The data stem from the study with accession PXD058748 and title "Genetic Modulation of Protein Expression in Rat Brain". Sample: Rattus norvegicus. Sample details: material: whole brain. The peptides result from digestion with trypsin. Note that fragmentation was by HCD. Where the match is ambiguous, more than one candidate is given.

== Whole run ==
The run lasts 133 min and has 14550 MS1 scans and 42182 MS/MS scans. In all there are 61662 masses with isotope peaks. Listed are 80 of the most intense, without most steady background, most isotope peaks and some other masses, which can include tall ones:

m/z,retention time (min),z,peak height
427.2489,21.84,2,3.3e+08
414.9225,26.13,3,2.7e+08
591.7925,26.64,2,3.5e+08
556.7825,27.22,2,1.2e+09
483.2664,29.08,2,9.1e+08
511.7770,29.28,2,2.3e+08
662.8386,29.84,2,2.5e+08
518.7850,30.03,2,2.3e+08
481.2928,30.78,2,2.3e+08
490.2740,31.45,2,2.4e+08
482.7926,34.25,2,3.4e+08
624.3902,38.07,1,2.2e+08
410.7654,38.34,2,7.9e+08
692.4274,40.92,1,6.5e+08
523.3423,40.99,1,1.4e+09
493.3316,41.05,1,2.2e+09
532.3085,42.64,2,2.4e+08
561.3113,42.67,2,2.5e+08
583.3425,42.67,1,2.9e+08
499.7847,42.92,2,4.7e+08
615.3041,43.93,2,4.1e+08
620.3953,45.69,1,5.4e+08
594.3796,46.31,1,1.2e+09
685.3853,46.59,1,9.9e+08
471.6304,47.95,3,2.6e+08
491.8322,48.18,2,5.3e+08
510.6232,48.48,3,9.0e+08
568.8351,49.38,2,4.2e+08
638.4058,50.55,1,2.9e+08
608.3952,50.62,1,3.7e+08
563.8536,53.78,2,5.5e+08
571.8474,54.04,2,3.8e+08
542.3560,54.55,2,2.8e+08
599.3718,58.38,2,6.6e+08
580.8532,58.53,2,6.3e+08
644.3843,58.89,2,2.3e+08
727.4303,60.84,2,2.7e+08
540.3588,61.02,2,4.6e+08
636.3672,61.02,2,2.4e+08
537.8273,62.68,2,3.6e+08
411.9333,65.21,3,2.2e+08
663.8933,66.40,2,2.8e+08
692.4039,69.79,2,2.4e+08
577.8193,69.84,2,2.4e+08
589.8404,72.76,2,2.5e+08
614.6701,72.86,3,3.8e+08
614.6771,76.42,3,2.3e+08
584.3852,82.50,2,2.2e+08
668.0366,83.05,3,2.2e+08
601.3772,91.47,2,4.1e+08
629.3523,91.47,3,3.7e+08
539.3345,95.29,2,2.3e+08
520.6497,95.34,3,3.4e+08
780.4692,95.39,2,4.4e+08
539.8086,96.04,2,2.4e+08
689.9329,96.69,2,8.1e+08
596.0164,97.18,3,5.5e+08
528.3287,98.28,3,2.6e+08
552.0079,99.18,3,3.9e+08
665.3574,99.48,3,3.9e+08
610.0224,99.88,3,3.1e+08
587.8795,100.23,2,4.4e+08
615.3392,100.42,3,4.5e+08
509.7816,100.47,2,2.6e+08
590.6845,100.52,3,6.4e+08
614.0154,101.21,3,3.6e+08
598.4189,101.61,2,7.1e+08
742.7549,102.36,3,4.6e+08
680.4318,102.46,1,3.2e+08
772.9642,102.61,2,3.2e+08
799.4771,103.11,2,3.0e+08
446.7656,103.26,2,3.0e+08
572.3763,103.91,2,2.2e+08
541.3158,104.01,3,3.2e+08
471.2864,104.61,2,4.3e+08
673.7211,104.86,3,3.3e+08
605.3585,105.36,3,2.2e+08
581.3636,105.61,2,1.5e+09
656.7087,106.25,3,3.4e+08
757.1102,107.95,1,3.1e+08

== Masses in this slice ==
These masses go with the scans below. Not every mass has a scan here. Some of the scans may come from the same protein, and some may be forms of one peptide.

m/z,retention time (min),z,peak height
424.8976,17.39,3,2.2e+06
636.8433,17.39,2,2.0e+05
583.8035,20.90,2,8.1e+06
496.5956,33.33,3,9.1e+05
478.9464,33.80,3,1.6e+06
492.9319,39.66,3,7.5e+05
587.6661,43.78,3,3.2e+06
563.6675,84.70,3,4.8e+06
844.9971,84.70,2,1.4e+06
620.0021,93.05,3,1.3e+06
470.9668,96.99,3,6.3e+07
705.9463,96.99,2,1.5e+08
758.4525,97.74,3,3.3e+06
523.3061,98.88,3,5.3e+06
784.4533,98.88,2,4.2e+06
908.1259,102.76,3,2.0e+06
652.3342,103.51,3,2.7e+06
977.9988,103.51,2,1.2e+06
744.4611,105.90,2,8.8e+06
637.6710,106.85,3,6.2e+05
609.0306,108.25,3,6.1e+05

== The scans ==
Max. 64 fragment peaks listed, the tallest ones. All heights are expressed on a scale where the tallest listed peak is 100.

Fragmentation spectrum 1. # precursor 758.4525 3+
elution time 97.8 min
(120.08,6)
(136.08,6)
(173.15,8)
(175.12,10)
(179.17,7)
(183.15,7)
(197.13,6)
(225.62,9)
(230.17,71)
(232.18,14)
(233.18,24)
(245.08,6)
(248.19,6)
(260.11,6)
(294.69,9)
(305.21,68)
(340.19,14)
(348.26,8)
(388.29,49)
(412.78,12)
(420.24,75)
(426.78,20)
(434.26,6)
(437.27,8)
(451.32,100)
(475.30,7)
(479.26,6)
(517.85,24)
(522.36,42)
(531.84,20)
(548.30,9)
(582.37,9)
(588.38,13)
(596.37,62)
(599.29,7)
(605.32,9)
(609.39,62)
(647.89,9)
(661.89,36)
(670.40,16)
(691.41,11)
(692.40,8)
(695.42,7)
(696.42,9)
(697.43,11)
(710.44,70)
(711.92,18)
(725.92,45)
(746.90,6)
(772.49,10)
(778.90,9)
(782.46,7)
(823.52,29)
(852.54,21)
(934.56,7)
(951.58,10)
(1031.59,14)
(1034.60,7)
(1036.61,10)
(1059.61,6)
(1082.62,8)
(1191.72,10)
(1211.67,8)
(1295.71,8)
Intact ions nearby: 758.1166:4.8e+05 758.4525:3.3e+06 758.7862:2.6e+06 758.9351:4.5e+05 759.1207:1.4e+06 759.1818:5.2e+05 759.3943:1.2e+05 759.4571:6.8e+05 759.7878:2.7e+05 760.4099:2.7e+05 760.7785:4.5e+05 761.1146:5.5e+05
Fragment assignments: 451.32 y1 | 522.36 y2 | 609.39 y3 | 710.44 y4 | 823.52 y5 | 951.58 y6 | 1082.62 y7 | 1211.67 y8 | 420.24 b1 | 852.54 b2 | 426.78 b2(2+) | 475.30 b3(2+) | 531.84 b4(2+) | 1191.72 b5 | 596.37 b5(2+) | 661.89 b6(2+) | 725.92 b7(2+) | 782.46 b8(2+) | 934.56 y6-17 | 260.11 MQ internal | 340.19 PIE internal | 599.29 PIEMQ internal | 772.49 K[+304.2071]PIE internal | 305.21 intact tag
First choice: [+304.2071]-DK[+304.2071]PIEMQLTSAK[+304.2071]
Match confidence: high
Alternative assignments: -
Protein: Armadillo repeat-containing protein 8 (Armc8, F1M943)

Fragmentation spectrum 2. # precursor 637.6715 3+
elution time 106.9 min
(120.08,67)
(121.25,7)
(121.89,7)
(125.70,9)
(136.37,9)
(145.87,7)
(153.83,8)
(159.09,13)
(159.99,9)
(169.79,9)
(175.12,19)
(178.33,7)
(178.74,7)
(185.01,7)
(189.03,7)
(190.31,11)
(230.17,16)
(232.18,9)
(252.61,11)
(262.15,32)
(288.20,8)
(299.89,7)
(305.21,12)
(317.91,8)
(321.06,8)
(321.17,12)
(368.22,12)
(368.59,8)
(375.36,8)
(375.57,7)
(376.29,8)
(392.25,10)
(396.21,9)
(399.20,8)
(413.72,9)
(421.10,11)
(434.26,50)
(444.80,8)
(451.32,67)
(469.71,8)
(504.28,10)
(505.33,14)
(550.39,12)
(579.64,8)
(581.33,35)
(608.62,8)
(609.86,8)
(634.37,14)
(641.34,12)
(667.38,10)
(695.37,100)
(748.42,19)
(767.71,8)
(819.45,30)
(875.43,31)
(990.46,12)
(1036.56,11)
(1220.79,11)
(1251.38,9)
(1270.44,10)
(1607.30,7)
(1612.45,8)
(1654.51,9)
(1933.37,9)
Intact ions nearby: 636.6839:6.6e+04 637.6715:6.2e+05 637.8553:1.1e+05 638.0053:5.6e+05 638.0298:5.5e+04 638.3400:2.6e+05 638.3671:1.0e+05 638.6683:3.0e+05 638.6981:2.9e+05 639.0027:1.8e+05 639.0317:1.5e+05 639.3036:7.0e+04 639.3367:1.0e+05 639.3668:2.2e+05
Fragment assignments: 175.12 y1 | 262.15 y2 | 504.28 y4 | 641.34 y5 | 321.17 y5(2+) | 875.43 y7 | 990.46 y8 | 434.26 b1 | 581.33 b2 | 695.37 b3 | 1036.56 b6 | 667.38 a3 | 120.08 imm(F) | 305.21 intact tag
First choice: [+304.2071]-EFNLLDFSHLESR
Match confidence: high
Alternative assignments: -
Protein: Capping protein, Arp2/3 and myosin-I linker protein 3 (Carmil3, Q5XHY1)

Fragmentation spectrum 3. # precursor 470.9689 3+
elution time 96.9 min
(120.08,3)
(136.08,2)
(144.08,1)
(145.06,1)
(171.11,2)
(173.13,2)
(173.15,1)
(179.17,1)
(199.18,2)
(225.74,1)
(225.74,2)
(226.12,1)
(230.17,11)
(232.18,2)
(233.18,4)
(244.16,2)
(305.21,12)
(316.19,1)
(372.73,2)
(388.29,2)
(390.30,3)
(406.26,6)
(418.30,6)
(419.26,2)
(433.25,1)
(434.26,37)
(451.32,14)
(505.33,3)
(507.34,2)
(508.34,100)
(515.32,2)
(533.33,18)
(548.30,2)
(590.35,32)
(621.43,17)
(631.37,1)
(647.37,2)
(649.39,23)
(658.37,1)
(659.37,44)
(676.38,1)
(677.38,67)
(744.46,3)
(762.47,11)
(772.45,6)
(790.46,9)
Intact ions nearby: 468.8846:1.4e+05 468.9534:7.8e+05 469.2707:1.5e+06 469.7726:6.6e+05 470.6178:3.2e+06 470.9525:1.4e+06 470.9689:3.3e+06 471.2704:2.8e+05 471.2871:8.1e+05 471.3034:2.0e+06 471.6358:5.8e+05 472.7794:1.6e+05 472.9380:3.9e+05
Fragment assignments: 451.32 y1 | 508.34 y2 | 621.43 y3 | 434.26 b1 | 533.33 b2 | 590.35 b3 | 677.38 b4 | 790.46 b5 | 515.32 b2-18 | 659.37 b4-18 | 772.45 b5-18 | 406.26 a1 | 505.33 a2 | 649.39 a4 | 762.47 a5 | 145.06 GS internal | 171.11 IG internal | 305.21 intact tag
First choice: [+304.2071]-EVGSIIGK[+304.2071]
Match confidence: high
Alternative assignments: -
Protein: K Homology domain-containing protein (AC128212.1, A0ABK0LEL2)

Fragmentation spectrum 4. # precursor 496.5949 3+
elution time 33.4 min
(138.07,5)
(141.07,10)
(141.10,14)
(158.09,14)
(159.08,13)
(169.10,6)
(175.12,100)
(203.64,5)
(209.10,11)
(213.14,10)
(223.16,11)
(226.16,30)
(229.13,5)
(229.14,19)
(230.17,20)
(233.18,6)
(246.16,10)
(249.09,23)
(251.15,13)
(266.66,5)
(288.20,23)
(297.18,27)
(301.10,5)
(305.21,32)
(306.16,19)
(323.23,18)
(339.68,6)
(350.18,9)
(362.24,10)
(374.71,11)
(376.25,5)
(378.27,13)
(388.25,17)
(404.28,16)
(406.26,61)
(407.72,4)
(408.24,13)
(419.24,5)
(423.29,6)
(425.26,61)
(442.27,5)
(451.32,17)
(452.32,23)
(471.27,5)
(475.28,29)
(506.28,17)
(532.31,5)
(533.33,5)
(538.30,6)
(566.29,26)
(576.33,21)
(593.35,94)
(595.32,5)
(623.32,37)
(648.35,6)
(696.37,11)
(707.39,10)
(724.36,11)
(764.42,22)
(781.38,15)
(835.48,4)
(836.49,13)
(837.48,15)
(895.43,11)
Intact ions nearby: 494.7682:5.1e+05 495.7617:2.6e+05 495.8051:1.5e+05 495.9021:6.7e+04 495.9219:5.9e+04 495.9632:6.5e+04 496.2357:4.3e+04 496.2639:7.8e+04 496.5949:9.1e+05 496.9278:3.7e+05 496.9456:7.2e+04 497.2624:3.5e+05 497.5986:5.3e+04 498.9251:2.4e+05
Fragment assignments: 175.12 y1 | 288.20 y2 | 425.26 y3 | 213.14 y3(2+) | 593.35 y5 | 297.18 y5(2+) | 707.39 y6 | 764.42 y7 | 406.26 b1 | 566.29 b2 | 623.32 b3 | 724.36 b4 | 781.38 b5 | 895.43 b6 | 158.09 y1-17 | 408.24 y3-17 | 576.33 y5-17 | 378.27 a1 | 538.30 a2 | 595.32 a3 | 696.37 a4 | 141.07 GT-18 internal | 141.10 PA-28 internal | 159.08 GT internal | 169.10 PA internal | 209.10 AH internal | 223.16 HL-28 internal | 251.15 HL internal | 306.16 PAH internal | 419.24 PAHL internal | 305.21 intact tag
First choice: [+304.2071]-TC[+57.0215]GTGNPAHLR
Match confidence: high
Alternative assignments: -
Protein: Double zinc ribbon and ankyrin repeat-containing protein 1 (Dzank1, D4A039)

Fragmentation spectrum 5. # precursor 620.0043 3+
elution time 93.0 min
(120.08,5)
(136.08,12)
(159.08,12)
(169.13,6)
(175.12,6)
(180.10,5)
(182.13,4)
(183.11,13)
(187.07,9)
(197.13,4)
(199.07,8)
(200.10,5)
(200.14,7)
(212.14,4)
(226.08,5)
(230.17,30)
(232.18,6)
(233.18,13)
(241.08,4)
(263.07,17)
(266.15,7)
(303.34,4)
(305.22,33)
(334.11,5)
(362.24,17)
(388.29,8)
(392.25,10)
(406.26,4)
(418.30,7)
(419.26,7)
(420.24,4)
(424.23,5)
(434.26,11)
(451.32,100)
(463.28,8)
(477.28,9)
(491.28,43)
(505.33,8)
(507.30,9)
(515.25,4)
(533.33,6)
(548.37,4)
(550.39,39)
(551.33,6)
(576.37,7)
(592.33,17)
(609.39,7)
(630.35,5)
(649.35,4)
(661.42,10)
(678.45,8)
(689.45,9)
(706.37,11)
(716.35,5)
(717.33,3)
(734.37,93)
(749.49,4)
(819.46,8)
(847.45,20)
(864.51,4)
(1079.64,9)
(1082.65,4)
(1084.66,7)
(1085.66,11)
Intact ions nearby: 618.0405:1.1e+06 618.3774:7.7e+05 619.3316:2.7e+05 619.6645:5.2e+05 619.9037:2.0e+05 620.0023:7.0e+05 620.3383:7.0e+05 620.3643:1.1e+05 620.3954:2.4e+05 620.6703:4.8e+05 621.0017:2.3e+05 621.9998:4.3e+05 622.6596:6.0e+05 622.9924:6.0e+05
Fragment assignments: 451.32 y1 | 550.39 y2 | 678.45 y3 | 749.49 y4 | 864.51 y5 | 362.24 b1 | 491.28 b2 | 734.37 b4 | 847.45 b5 | 661.42 y3-17 | 716.35 b4-18 | 717.33 b4-17 | 463.28 a2 | 592.33 a3 | 706.37 a4 | 819.46 a5 | 159.08 DA-28 internal | 187.07 DA internal | 200.10 AQ internal | 263.07 M[+15.9949]D internal | 334.11 M[+15.9949]DA internal | 305.22 intact tag
First choice: [+304.2071]-GEENLM[+15.9949]DAQVK[+304.2071]
Match confidence: high
Alternative assignments: -
Protein: T-complex protein 1 subunit theta (Cct8, D4ACB8)

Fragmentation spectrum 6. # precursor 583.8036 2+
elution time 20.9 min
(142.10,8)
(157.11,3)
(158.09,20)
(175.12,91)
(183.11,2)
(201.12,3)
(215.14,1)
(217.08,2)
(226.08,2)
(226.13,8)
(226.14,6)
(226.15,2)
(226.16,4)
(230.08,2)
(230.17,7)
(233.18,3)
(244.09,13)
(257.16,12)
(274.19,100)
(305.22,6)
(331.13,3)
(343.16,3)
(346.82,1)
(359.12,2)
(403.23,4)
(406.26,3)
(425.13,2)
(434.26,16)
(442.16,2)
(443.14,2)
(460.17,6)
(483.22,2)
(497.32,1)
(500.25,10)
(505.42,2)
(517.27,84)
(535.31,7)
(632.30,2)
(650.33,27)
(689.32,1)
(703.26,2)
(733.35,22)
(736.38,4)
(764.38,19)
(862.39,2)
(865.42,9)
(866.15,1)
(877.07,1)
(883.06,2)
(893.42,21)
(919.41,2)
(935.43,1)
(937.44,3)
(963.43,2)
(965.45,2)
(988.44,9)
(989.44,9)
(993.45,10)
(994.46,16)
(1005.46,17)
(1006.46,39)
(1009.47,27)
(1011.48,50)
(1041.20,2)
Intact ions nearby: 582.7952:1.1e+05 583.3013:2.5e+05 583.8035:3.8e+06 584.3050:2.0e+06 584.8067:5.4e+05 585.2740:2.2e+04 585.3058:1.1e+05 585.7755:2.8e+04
Fragment assignments: 175.12 y1 | 274.19 y2 | 403.23 y3 | 517.27 y4 | 632.30 y5 | 733.35 y6 | 434.26 b1 | 535.31 b2 | 650.33 b3 | 764.38 b4 | 893.42 b5 | 157.11 y1-18 | 158.09 y1-17 | 257.16 y2-17 | 500.25 y4-17 | 406.26 a1 | 736.38 a4 | 865.42 a5 | 217.08 TD internal | 226.08 NE-18 internal | 230.08 DN internal | 244.09 NE internal | 331.13 TDN internal | 343.16 NEV internal | 359.12 DNE internal | 460.17 TDNE internal | 305.22 intact tag
First choice: [+304.2071]-ETDNEVR
Match confidence: high
Alternative assignments: -
Protein: NEDD4-like E3 ubiquitin-protein ligase WWP1 (Wwp1, F7FIK1)

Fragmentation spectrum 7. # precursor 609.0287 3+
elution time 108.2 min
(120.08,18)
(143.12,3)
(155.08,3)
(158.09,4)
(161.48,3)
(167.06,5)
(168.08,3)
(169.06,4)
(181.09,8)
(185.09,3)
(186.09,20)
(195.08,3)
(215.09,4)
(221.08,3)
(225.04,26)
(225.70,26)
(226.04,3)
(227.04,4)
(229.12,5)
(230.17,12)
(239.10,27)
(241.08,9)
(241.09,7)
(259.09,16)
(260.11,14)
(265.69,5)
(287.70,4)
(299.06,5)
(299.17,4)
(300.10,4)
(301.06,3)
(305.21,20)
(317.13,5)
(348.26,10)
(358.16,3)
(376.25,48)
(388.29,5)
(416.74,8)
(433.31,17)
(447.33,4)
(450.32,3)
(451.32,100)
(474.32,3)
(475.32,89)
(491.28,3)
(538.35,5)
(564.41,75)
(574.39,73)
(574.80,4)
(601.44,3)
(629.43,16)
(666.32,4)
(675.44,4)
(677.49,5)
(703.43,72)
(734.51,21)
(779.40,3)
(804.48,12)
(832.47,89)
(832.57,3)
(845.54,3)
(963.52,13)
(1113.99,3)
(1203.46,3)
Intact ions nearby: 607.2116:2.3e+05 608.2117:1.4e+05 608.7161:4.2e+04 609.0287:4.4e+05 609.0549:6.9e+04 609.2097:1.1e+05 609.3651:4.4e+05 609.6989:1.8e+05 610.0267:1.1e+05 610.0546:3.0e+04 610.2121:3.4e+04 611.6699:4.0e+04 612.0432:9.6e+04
Fragment assignments: 451.32 y1 | 564.41 y2 | 677.49 y3 | 734.51 y4 | 376.25 b1 | 475.32 b2 | 574.39 b3 | 703.43 b4 | 832.47 b5 | 963.52 b6 | 433.31 y1-18 | 845.54 y5-17 | 348.26 a1 | 447.33 a2 | 675.44 a4 | 804.48 a5 | 158.09 QG-28 internal | 186.09 QG internal | 229.12 VE internal | 241.08 EE-18 internal | 259.09 EE internal | 260.11 MQ internal | 299.17 QGL internal | 317.13 MQG internal | 358.16 VEE internal | 305.21 intact tag
First choice: [+304.2071]-AVVEEMQGLLK[+304.2071]
Match confidence: high
Alternative assignments: -
Protein: Transducin beta-like protein 2 (Tbl2, A6J0E6)

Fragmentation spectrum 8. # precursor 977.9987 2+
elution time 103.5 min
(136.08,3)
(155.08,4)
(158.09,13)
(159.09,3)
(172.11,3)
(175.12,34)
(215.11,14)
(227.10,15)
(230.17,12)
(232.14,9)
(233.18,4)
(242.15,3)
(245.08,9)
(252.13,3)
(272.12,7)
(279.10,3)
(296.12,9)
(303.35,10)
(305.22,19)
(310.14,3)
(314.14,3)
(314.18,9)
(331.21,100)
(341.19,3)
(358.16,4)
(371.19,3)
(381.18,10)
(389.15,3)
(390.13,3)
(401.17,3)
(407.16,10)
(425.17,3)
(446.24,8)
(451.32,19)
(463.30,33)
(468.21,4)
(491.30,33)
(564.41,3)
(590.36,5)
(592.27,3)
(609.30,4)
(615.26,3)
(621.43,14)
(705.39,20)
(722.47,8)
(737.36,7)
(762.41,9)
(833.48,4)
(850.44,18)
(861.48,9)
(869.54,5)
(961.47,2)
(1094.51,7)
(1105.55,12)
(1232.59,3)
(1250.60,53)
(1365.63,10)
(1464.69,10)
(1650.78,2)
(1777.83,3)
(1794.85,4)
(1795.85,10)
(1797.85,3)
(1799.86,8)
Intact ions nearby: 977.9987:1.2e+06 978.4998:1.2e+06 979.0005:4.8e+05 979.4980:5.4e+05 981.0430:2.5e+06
Fragment assignments: 175.12 y1 | 232.14 y2 | 331.21 y3 | 446.24 y4 | 609.30 y5 | 737.36 y6 | 850.44 y7 | 1094.51 y9 | 1250.60 y11 | 1365.63 y12 | 1464.69 y13 | 491.30 b1 | 590.36 b2 | 705.39 b3 | 762.41 b4 | 861.48 b5 | 1105.55 b7 | 158.09 y1-17 | 215.11 y2-17 | 314.18 y3-17 | 592.27 y5-17 | 961.47 y8-18 | 1232.59 y11-18 | 463.30 a1 | 833.48 a5 | 242.15 IQ internal | 245.08 DE internal | 272.12 VDG internal | 279.10 YD internal | 358.16 DEI internal | 371.19 EIQ internal | 401.17 GVDE internal | 407.16 QYD internal | 136.08 imm(Y) | 159.09 imm(W) | 305.22 intact tag
First choice: [+304.2071]-WVDGVDEIQYDVGR
Match confidence: high
Alternative assignments: -
Protein: Syntaxin 16 (Stx16, D3Z9R7)

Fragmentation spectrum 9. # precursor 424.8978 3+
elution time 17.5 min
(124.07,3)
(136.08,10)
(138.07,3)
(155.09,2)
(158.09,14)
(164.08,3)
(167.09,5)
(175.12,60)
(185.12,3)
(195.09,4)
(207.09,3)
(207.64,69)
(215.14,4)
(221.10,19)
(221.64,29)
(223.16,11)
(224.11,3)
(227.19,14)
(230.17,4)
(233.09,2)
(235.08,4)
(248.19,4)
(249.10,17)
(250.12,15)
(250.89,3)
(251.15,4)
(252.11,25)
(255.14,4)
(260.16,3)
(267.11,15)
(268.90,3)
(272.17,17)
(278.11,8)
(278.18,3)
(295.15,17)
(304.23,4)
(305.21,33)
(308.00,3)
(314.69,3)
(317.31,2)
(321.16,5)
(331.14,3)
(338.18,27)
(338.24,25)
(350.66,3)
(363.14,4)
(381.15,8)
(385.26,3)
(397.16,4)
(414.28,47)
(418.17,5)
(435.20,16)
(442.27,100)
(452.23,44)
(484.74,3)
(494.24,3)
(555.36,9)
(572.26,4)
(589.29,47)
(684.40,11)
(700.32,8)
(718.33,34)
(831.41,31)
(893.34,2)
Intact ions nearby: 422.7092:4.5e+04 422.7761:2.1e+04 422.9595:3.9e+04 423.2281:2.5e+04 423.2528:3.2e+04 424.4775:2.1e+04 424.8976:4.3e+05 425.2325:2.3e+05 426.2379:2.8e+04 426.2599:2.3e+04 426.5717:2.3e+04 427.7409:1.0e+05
Fragment assignments: 175.12 y1 | 338.18 y2 | 452.23 y3 | 589.29 y4 | 295.15 y4(2+) | 718.33 y5 | 831.41 y6 | 442.27 b1 | 221.64 b1(2+) | 555.36 b2 | 278.18 b2(2+) | 684.40 b3 | 158.09 y1-17 | 321.16 y2-17 | 435.20 y3-17 | 572.26 y4-17 | 700.32 y5-18 | 350.66 y5-18(2+) | 414.28 a1 | 224.11 HN-28 internal | 249.10 EH-18 internal | 250.12 NY-28 internal | 252.11 HN internal | 267.11 EH internal | 278.11 NY internal | 363.14 EHN-18 internal | 381.15 EHN internal | 494.24 LEHN internal | 136.08 imm(Y) | 305.21 intact tag
First choice: [+304.2071]-HLEHNYR
Match confidence: high
Alternative assignments: -
Protein: Lysophosphatidylglycerol acyltransferase 1 (Lpgat1, F1LTX8)

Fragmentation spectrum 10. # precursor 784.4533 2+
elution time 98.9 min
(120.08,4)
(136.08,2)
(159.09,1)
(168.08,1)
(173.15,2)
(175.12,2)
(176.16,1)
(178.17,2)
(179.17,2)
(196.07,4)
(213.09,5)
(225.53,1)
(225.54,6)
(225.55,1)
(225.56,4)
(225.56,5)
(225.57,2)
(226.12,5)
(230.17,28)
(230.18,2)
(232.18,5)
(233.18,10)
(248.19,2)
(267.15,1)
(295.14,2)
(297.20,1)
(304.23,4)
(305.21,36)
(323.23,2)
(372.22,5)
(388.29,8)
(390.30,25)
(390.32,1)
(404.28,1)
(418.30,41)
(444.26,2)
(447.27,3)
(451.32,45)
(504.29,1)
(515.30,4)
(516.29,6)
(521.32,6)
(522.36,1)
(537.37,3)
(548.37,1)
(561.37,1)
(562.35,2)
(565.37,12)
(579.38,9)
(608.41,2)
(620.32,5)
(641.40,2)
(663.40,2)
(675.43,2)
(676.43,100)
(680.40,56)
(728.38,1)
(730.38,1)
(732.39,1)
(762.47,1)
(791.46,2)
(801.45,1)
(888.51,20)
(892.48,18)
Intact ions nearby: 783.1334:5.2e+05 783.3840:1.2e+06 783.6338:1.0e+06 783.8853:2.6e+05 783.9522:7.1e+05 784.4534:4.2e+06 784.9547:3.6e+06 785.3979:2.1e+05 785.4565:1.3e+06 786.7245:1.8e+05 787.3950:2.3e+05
Fragment assignments: 451.32 y1 | 579.38 y2 | 676.43 y3 | 791.46 y4 | 888.51 y5 | 418.30 b1 | 565.37 b2 | 680.40 b3 | 892.48 b5 | 561.37 y2-18 | 562.35 y2-17 | 390.30 a1 | 537.37 a2 | 213.09 DP internal | 226.12 PQ internal | 120.08 imm(F) | 305.21 intact tag
First choice: [+304.2071]-LFDPDPQK[+304.2071]
Match confidence: fairly high
Alternative assignments: -
Protein: Armadillo repeat-containing protein 8 (Armc8, F1M943)

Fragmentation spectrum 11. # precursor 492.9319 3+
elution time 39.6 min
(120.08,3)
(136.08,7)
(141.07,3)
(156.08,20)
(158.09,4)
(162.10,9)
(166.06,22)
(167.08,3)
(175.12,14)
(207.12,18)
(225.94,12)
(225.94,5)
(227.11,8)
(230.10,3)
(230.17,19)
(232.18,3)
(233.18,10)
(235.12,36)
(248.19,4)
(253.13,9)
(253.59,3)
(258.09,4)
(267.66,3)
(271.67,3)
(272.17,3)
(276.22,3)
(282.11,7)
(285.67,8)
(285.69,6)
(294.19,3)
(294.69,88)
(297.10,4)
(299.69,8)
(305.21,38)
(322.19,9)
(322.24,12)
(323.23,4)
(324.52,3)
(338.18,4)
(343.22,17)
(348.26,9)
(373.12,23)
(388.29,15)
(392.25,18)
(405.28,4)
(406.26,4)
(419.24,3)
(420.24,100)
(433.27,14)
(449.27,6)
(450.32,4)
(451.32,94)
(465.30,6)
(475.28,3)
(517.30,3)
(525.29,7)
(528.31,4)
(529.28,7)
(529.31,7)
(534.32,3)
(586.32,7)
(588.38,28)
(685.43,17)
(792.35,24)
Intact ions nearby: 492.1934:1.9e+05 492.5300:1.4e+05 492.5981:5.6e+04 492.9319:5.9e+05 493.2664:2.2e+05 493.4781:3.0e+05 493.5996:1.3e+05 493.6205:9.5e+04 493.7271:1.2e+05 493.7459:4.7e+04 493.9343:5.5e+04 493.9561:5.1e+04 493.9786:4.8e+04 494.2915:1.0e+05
Fragment assignments: 451.32 y1 | 588.38 y2 | 294.69 y2(2+) | 685.43 y3 | 343.22 y3(2+) | 529.28 y6(2+) | 420.24 b1 | 517.30 b2 | 792.35 b4 | 392.25 a1 | 207.12 PH-28 internal | 230.10 PC[+57.0215]-28 internal | 235.12 PH internal | 258.09 PC[+57.0215] internal | 373.12 PC[+57.0215]D internal | 305.21 intact tag
First choice: [+304.2071]-DPC[+57.0215]DPHK[+304.2071]
Match confidence: fairly high
Alternative assignments: -
Protein: CCN family member 2 (Ccn2, Q9R1E9)

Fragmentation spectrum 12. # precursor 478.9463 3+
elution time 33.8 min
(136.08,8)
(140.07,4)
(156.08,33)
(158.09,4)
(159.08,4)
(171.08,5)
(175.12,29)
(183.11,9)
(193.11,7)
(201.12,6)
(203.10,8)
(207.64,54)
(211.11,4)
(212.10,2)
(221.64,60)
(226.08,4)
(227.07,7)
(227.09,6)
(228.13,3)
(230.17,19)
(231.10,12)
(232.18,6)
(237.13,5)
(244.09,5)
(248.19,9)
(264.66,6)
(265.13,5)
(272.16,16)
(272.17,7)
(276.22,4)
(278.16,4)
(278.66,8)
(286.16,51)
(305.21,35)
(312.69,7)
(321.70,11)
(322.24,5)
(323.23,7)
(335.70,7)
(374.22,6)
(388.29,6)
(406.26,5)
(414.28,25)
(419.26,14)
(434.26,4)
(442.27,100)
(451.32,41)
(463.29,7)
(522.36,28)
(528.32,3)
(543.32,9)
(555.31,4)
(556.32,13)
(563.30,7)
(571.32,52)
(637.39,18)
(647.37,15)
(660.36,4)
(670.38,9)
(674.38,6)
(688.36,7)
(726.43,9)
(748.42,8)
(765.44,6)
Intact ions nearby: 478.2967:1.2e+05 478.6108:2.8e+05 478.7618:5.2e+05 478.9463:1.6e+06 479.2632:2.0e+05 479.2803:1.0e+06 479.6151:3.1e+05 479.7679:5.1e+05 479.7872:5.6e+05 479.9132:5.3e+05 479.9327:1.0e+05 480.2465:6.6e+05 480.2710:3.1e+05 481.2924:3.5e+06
Fragment assignments: 451.32 y1 | 522.36 y2 | 637.39 y3 | 765.44 y4 | 442.27 b1 | 221.64 b1(2+) | 571.32 b2 | 286.16 b2(2+) | 670.38 b3 | 335.70 b3(2+) | 748.42 y4-17 | 374.22 y4-18(2+) | 414.28 a1 | 543.32 a2 | 228.13 VQ internal | 244.09 QD internal | 305.21 intact tag
First choice: [+304.2071]-HEVQDAK[+304.2071]
Match confidence: high
Alternative assignments: -
Protein: Janus kinase and microtubule interacting protein 3 (Jakmip3, D3ZXX4)

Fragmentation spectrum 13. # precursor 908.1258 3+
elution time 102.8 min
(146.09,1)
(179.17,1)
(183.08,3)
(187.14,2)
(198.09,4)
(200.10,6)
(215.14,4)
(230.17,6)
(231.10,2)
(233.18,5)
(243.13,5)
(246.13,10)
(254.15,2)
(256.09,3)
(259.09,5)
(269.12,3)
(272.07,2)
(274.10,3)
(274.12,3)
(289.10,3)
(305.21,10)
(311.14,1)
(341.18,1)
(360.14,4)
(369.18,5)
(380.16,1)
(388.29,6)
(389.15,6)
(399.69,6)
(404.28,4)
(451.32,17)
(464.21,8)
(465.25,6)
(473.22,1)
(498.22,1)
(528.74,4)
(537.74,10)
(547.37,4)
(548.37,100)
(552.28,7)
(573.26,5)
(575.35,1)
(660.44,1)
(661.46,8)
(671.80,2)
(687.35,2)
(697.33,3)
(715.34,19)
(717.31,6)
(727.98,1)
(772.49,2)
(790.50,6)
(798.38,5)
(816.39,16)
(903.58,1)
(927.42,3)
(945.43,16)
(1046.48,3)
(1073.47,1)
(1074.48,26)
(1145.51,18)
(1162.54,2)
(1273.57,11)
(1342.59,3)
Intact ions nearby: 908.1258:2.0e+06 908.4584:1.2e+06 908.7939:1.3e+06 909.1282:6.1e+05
Fragment assignments: 451.32 y1 | 548.37 y2 | 661.46 y3 | 790.50 y4 | 903.58 y5 | 465.25 b1 | 552.28 b2 | 715.34 b3 | 816.39 b4 | 945.43 b5 | 1074.48 b6 | 1145.51 b7 | 1273.57 b8 | 772.49 y4-18 | 697.33 b3-18 | 798.38 b4-18 | 927.42 b5-18 | 687.35 a3 | 1046.48 a6 | 187.14 TI-28 internal | 200.10 AQ internal | 215.14 TI internal | 231.10 TE internal | 243.13 IE internal | 246.13 C[+57.0215]I-28 internal | 256.09 DGT-18 internal | 259.09 EE internal | 274.10 DGT internal | 274.12 C[+57.0215]I internal | 289.10 QC[+57.0215] internal | 360.14 TEE internal | 389.15 C[+57.0215]ID internal | 473.22 AQC[+57.0215]I internal | 305.21 intact tag
First choice: [+304.2071]-C[+57.0215]SYTEEAQC[+57.0215]IDGTIEIPK[+304.2071]
Match confidence: high
Alternative assignments: -
Protein: Beta-2-glycoprotein 1 (Apoh, P26644)

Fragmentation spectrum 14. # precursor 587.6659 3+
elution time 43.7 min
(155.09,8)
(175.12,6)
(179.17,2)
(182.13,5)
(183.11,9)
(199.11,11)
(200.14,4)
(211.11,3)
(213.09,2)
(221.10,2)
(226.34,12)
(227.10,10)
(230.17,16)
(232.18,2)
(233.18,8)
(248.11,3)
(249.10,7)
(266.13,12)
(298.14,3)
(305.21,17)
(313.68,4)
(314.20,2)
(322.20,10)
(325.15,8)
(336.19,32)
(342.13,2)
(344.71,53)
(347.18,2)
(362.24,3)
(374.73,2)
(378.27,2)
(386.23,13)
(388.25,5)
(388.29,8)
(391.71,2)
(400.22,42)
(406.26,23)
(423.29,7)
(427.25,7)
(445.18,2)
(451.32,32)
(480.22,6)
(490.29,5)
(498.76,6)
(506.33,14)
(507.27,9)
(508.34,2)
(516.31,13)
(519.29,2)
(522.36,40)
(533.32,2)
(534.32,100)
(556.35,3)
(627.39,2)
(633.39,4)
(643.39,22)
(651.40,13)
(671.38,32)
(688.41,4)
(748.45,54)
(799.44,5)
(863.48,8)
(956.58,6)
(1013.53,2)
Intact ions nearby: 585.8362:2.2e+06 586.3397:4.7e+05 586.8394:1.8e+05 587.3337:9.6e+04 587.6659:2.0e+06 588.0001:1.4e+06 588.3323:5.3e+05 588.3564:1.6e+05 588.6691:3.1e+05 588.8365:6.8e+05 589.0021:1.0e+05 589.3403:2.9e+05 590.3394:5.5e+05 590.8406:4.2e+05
Fragment assignments: 451.32 y1 | 522.36 y2 | 651.40 y3 | 748.45 y4 | 374.73 y4(2+) | 863.48 y5 | 406.26 b1 | 534.32 b2 | 671.38 b3 | 336.19 b3(2+) | 799.44 b4 | 400.22 b4(2+) | 1013.53 b6 | 507.27 b6(2+) | 633.39 y3-18 | 516.31 b2-18 | 391.71 b4-17(2+) | 498.76 b6-17(2+) | 378.27 a1 | 506.33 a2 | 643.39 a3 | 199.11 PE-28 internal | 213.09 DP internal | 227.10 PE internal | 266.13 QH internal | 298.14 PEA internal | 342.13 DPE internal | 480.22 HQVD internal | 305.21 intact tag
First choice: [+304.2071]-TQHQVDPEAK[+304.2071]
Match confidence: high
Alternative assignments: -
Protein: RING-type E3 ubiquitin-protein ligase PPIL2 (Ppil2, A6JSN3)

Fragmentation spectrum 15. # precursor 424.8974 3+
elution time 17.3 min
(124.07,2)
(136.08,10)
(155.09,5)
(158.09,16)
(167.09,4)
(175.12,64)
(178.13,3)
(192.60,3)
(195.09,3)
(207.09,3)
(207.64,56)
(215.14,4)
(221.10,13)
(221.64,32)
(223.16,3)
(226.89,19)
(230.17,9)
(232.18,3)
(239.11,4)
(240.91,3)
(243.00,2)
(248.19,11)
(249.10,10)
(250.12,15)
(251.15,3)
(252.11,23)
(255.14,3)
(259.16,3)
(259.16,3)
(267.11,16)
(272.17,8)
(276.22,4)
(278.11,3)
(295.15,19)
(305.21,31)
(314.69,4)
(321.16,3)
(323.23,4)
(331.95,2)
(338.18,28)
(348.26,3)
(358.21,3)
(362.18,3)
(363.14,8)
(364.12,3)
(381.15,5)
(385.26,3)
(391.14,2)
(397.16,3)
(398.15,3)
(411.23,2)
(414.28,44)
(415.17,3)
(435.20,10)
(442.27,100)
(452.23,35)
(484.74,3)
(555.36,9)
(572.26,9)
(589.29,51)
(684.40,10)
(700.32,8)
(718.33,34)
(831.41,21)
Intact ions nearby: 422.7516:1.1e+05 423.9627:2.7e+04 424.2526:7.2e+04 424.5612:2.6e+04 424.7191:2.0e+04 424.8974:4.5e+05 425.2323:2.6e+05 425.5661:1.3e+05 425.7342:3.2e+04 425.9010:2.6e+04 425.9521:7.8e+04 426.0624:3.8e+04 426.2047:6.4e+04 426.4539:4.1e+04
Same precursor as scan 9 and at about the same time. Shared peaks include that scan's b3, y1, y2, y3, y4, y4(2+), y5 and y6.
Fragment assignments: 175.12 y1 | 338.18 y2 | 452.23 y3 | 589.29 y4 | 295.15 y4(2+) | 718.33 y5 | 831.41 y6 | 442.27 b1 | 221.64 b1(2+) | 555.36 b2 | 684.40 b3 | 411.23 b4(2+) | 158.09 y1-17 | 321.16 y2-17 | 435.20 y3-17 | 572.26 y4-17 | 700.32 y5-18 | 414.28 a1 | 239.11 EH-28 internal | 249.10 EH-18 internal | 250.12 NY-28 internal | 252.11 HN internal | 267.11 EH internal | 278.11 NY internal | 363.14 EHN-18 internal | 381.15 EHN internal | 415.17 HNY internal | 136.08 imm(Y) | 305.21 intact tag
First choice: [+304.2071]-HLEHNYR
Match confidence: high
Alternative assignments: -
Protein: Lysophosphatidylglycerol acyltransferase 1 (Lpgat1, F1LTX8)

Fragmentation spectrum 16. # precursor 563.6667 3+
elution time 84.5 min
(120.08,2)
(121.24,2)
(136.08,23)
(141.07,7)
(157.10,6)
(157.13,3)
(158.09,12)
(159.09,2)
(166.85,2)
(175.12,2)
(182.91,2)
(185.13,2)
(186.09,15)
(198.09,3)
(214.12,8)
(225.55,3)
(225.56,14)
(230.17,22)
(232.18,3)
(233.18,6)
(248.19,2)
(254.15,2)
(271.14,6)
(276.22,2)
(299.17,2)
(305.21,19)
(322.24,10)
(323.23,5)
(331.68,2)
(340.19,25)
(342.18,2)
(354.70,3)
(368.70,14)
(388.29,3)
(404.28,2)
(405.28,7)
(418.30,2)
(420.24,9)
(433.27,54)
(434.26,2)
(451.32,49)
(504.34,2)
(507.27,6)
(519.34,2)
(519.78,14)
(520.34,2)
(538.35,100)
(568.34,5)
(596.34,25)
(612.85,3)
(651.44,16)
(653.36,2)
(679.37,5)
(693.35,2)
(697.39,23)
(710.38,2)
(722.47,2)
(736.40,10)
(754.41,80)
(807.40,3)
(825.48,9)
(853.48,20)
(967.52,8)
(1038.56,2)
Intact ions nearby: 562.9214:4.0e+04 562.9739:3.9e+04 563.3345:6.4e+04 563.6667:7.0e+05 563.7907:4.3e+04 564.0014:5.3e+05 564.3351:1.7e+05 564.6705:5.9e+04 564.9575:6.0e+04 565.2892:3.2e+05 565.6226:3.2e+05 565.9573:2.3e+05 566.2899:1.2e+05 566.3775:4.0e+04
Fragment assignments: 451.32 y1 | 538.35 y2 | 651.44 y3 | 722.47 y4 | 433.27 b1 | 596.34 b2 | 697.39 b3 | 754.41 b4 | 853.48 b5 | 967.52 b6 | 1038.56 b7 | 520.34 y2-18 | 679.37 b3-18 | 736.40 b4-18 | 405.28 a1 | 568.34 a2 | 825.48 a5 | 157.10 GV internal | 157.13 AI-28 internal | 158.09 NA-28 internal | 185.13 AI internal | 186.09 NA internal | 214.12 VN internal | 271.14 GVN internal | 299.17 NAI internal | 342.18 GVNA internal | 136.08 imm(Y) | 305.21 intact tag
First choice: [+304.2071]-QYTGVNAISK[+304.2071]
Match confidence: high
Alternative assignments: -
Protein: Actin-related protein 3 (Actr3, Q4V7C7)

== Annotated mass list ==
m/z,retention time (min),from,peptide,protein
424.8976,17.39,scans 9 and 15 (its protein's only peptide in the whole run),[+304.2071]-HLEHNYR,Lpgat1 (rests on one peptide)
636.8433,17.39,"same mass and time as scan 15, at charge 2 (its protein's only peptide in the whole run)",[+304.2071]-HLEHNYR,Lpgat1 (rests on one peptide)
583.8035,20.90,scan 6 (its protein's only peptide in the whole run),[+304.2071]-ETDNEVR,Wwp1 (rests on one peptide)
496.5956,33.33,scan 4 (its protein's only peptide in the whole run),[+304.2071]-TC[+57.0215]GTGNPAHLR,Dzank1 (rests on one peptide)
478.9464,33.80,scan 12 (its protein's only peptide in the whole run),[+304.2071]-HEVQDAK[+304.2071],Jakmip3 (rests on one peptide)
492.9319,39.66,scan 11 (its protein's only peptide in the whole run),[+304.2071]-DPC[+57.0215]DPHK[+304.2071],Ccn2 (rests on one peptide)
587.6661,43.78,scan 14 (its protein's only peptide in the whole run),[+304.2071]-TQHQVDPEAK[+304.2071],Ppil2 (rests on one peptide)
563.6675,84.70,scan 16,[+304.2071]-QYTGVNAISK[+304.2071],Actr3
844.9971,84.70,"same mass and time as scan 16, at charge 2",[+304.2071]-QYTGVNAISK[+304.2071],Actr3
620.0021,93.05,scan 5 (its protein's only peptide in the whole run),[+304.2071]-GEENLM[+15.9949]DAQVK[+304.2071],Cct8 (rests on one peptide)
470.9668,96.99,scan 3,[+304.2071]-EVGSIIGK[+304.2071],K Homology domain-containing protein (A0ABK0LEL2)
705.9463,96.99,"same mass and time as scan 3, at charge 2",[+304.2071]-EVGSIIGK[+304.2071],K Homology domain-containing protein (A0ABK0LEL2)
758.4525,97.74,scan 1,[+304.2071]-DK[+304.2071]PIEMQLTSAK[+304.2071],Armc8
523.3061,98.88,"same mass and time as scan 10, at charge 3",[+304.2071]-LFDPDPQK[+304.2071],Armc8
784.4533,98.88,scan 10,[+304.2071]-LFDPDPQK[+304.2071],Armc8
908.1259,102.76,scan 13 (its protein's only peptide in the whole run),[+304.2071]-C[+57.0215]SYTEEAQC[+57.0215]IDGTIEIPK[+304.2071],Apoh (rests on one peptide)
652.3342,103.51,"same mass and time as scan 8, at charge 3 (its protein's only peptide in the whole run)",[+304.2071]-WVDGVDEIQYDVGR,Stx16 (rests on one peptide)
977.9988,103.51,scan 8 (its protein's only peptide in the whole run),[+304.2071]-WVDGVDEIQYDVGR,Stx16 (rests on one peptide)
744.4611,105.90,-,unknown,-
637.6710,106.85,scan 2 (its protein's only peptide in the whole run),[+304.2071]-EFNLLDFSHLESR,Carmil3 (rests on one peptide)
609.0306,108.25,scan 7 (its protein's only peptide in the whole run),[+304.2071]-AVVEEMQGLLK[+304.2071],Tbl2 (rests on one peptide)

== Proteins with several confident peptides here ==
- Scans 1 and 10: 2 peptides of Armadillo repeat-containing protein 8 (Armc8, F1M943). These scans cover residues 28-35 and 247-258 of its 673 residues.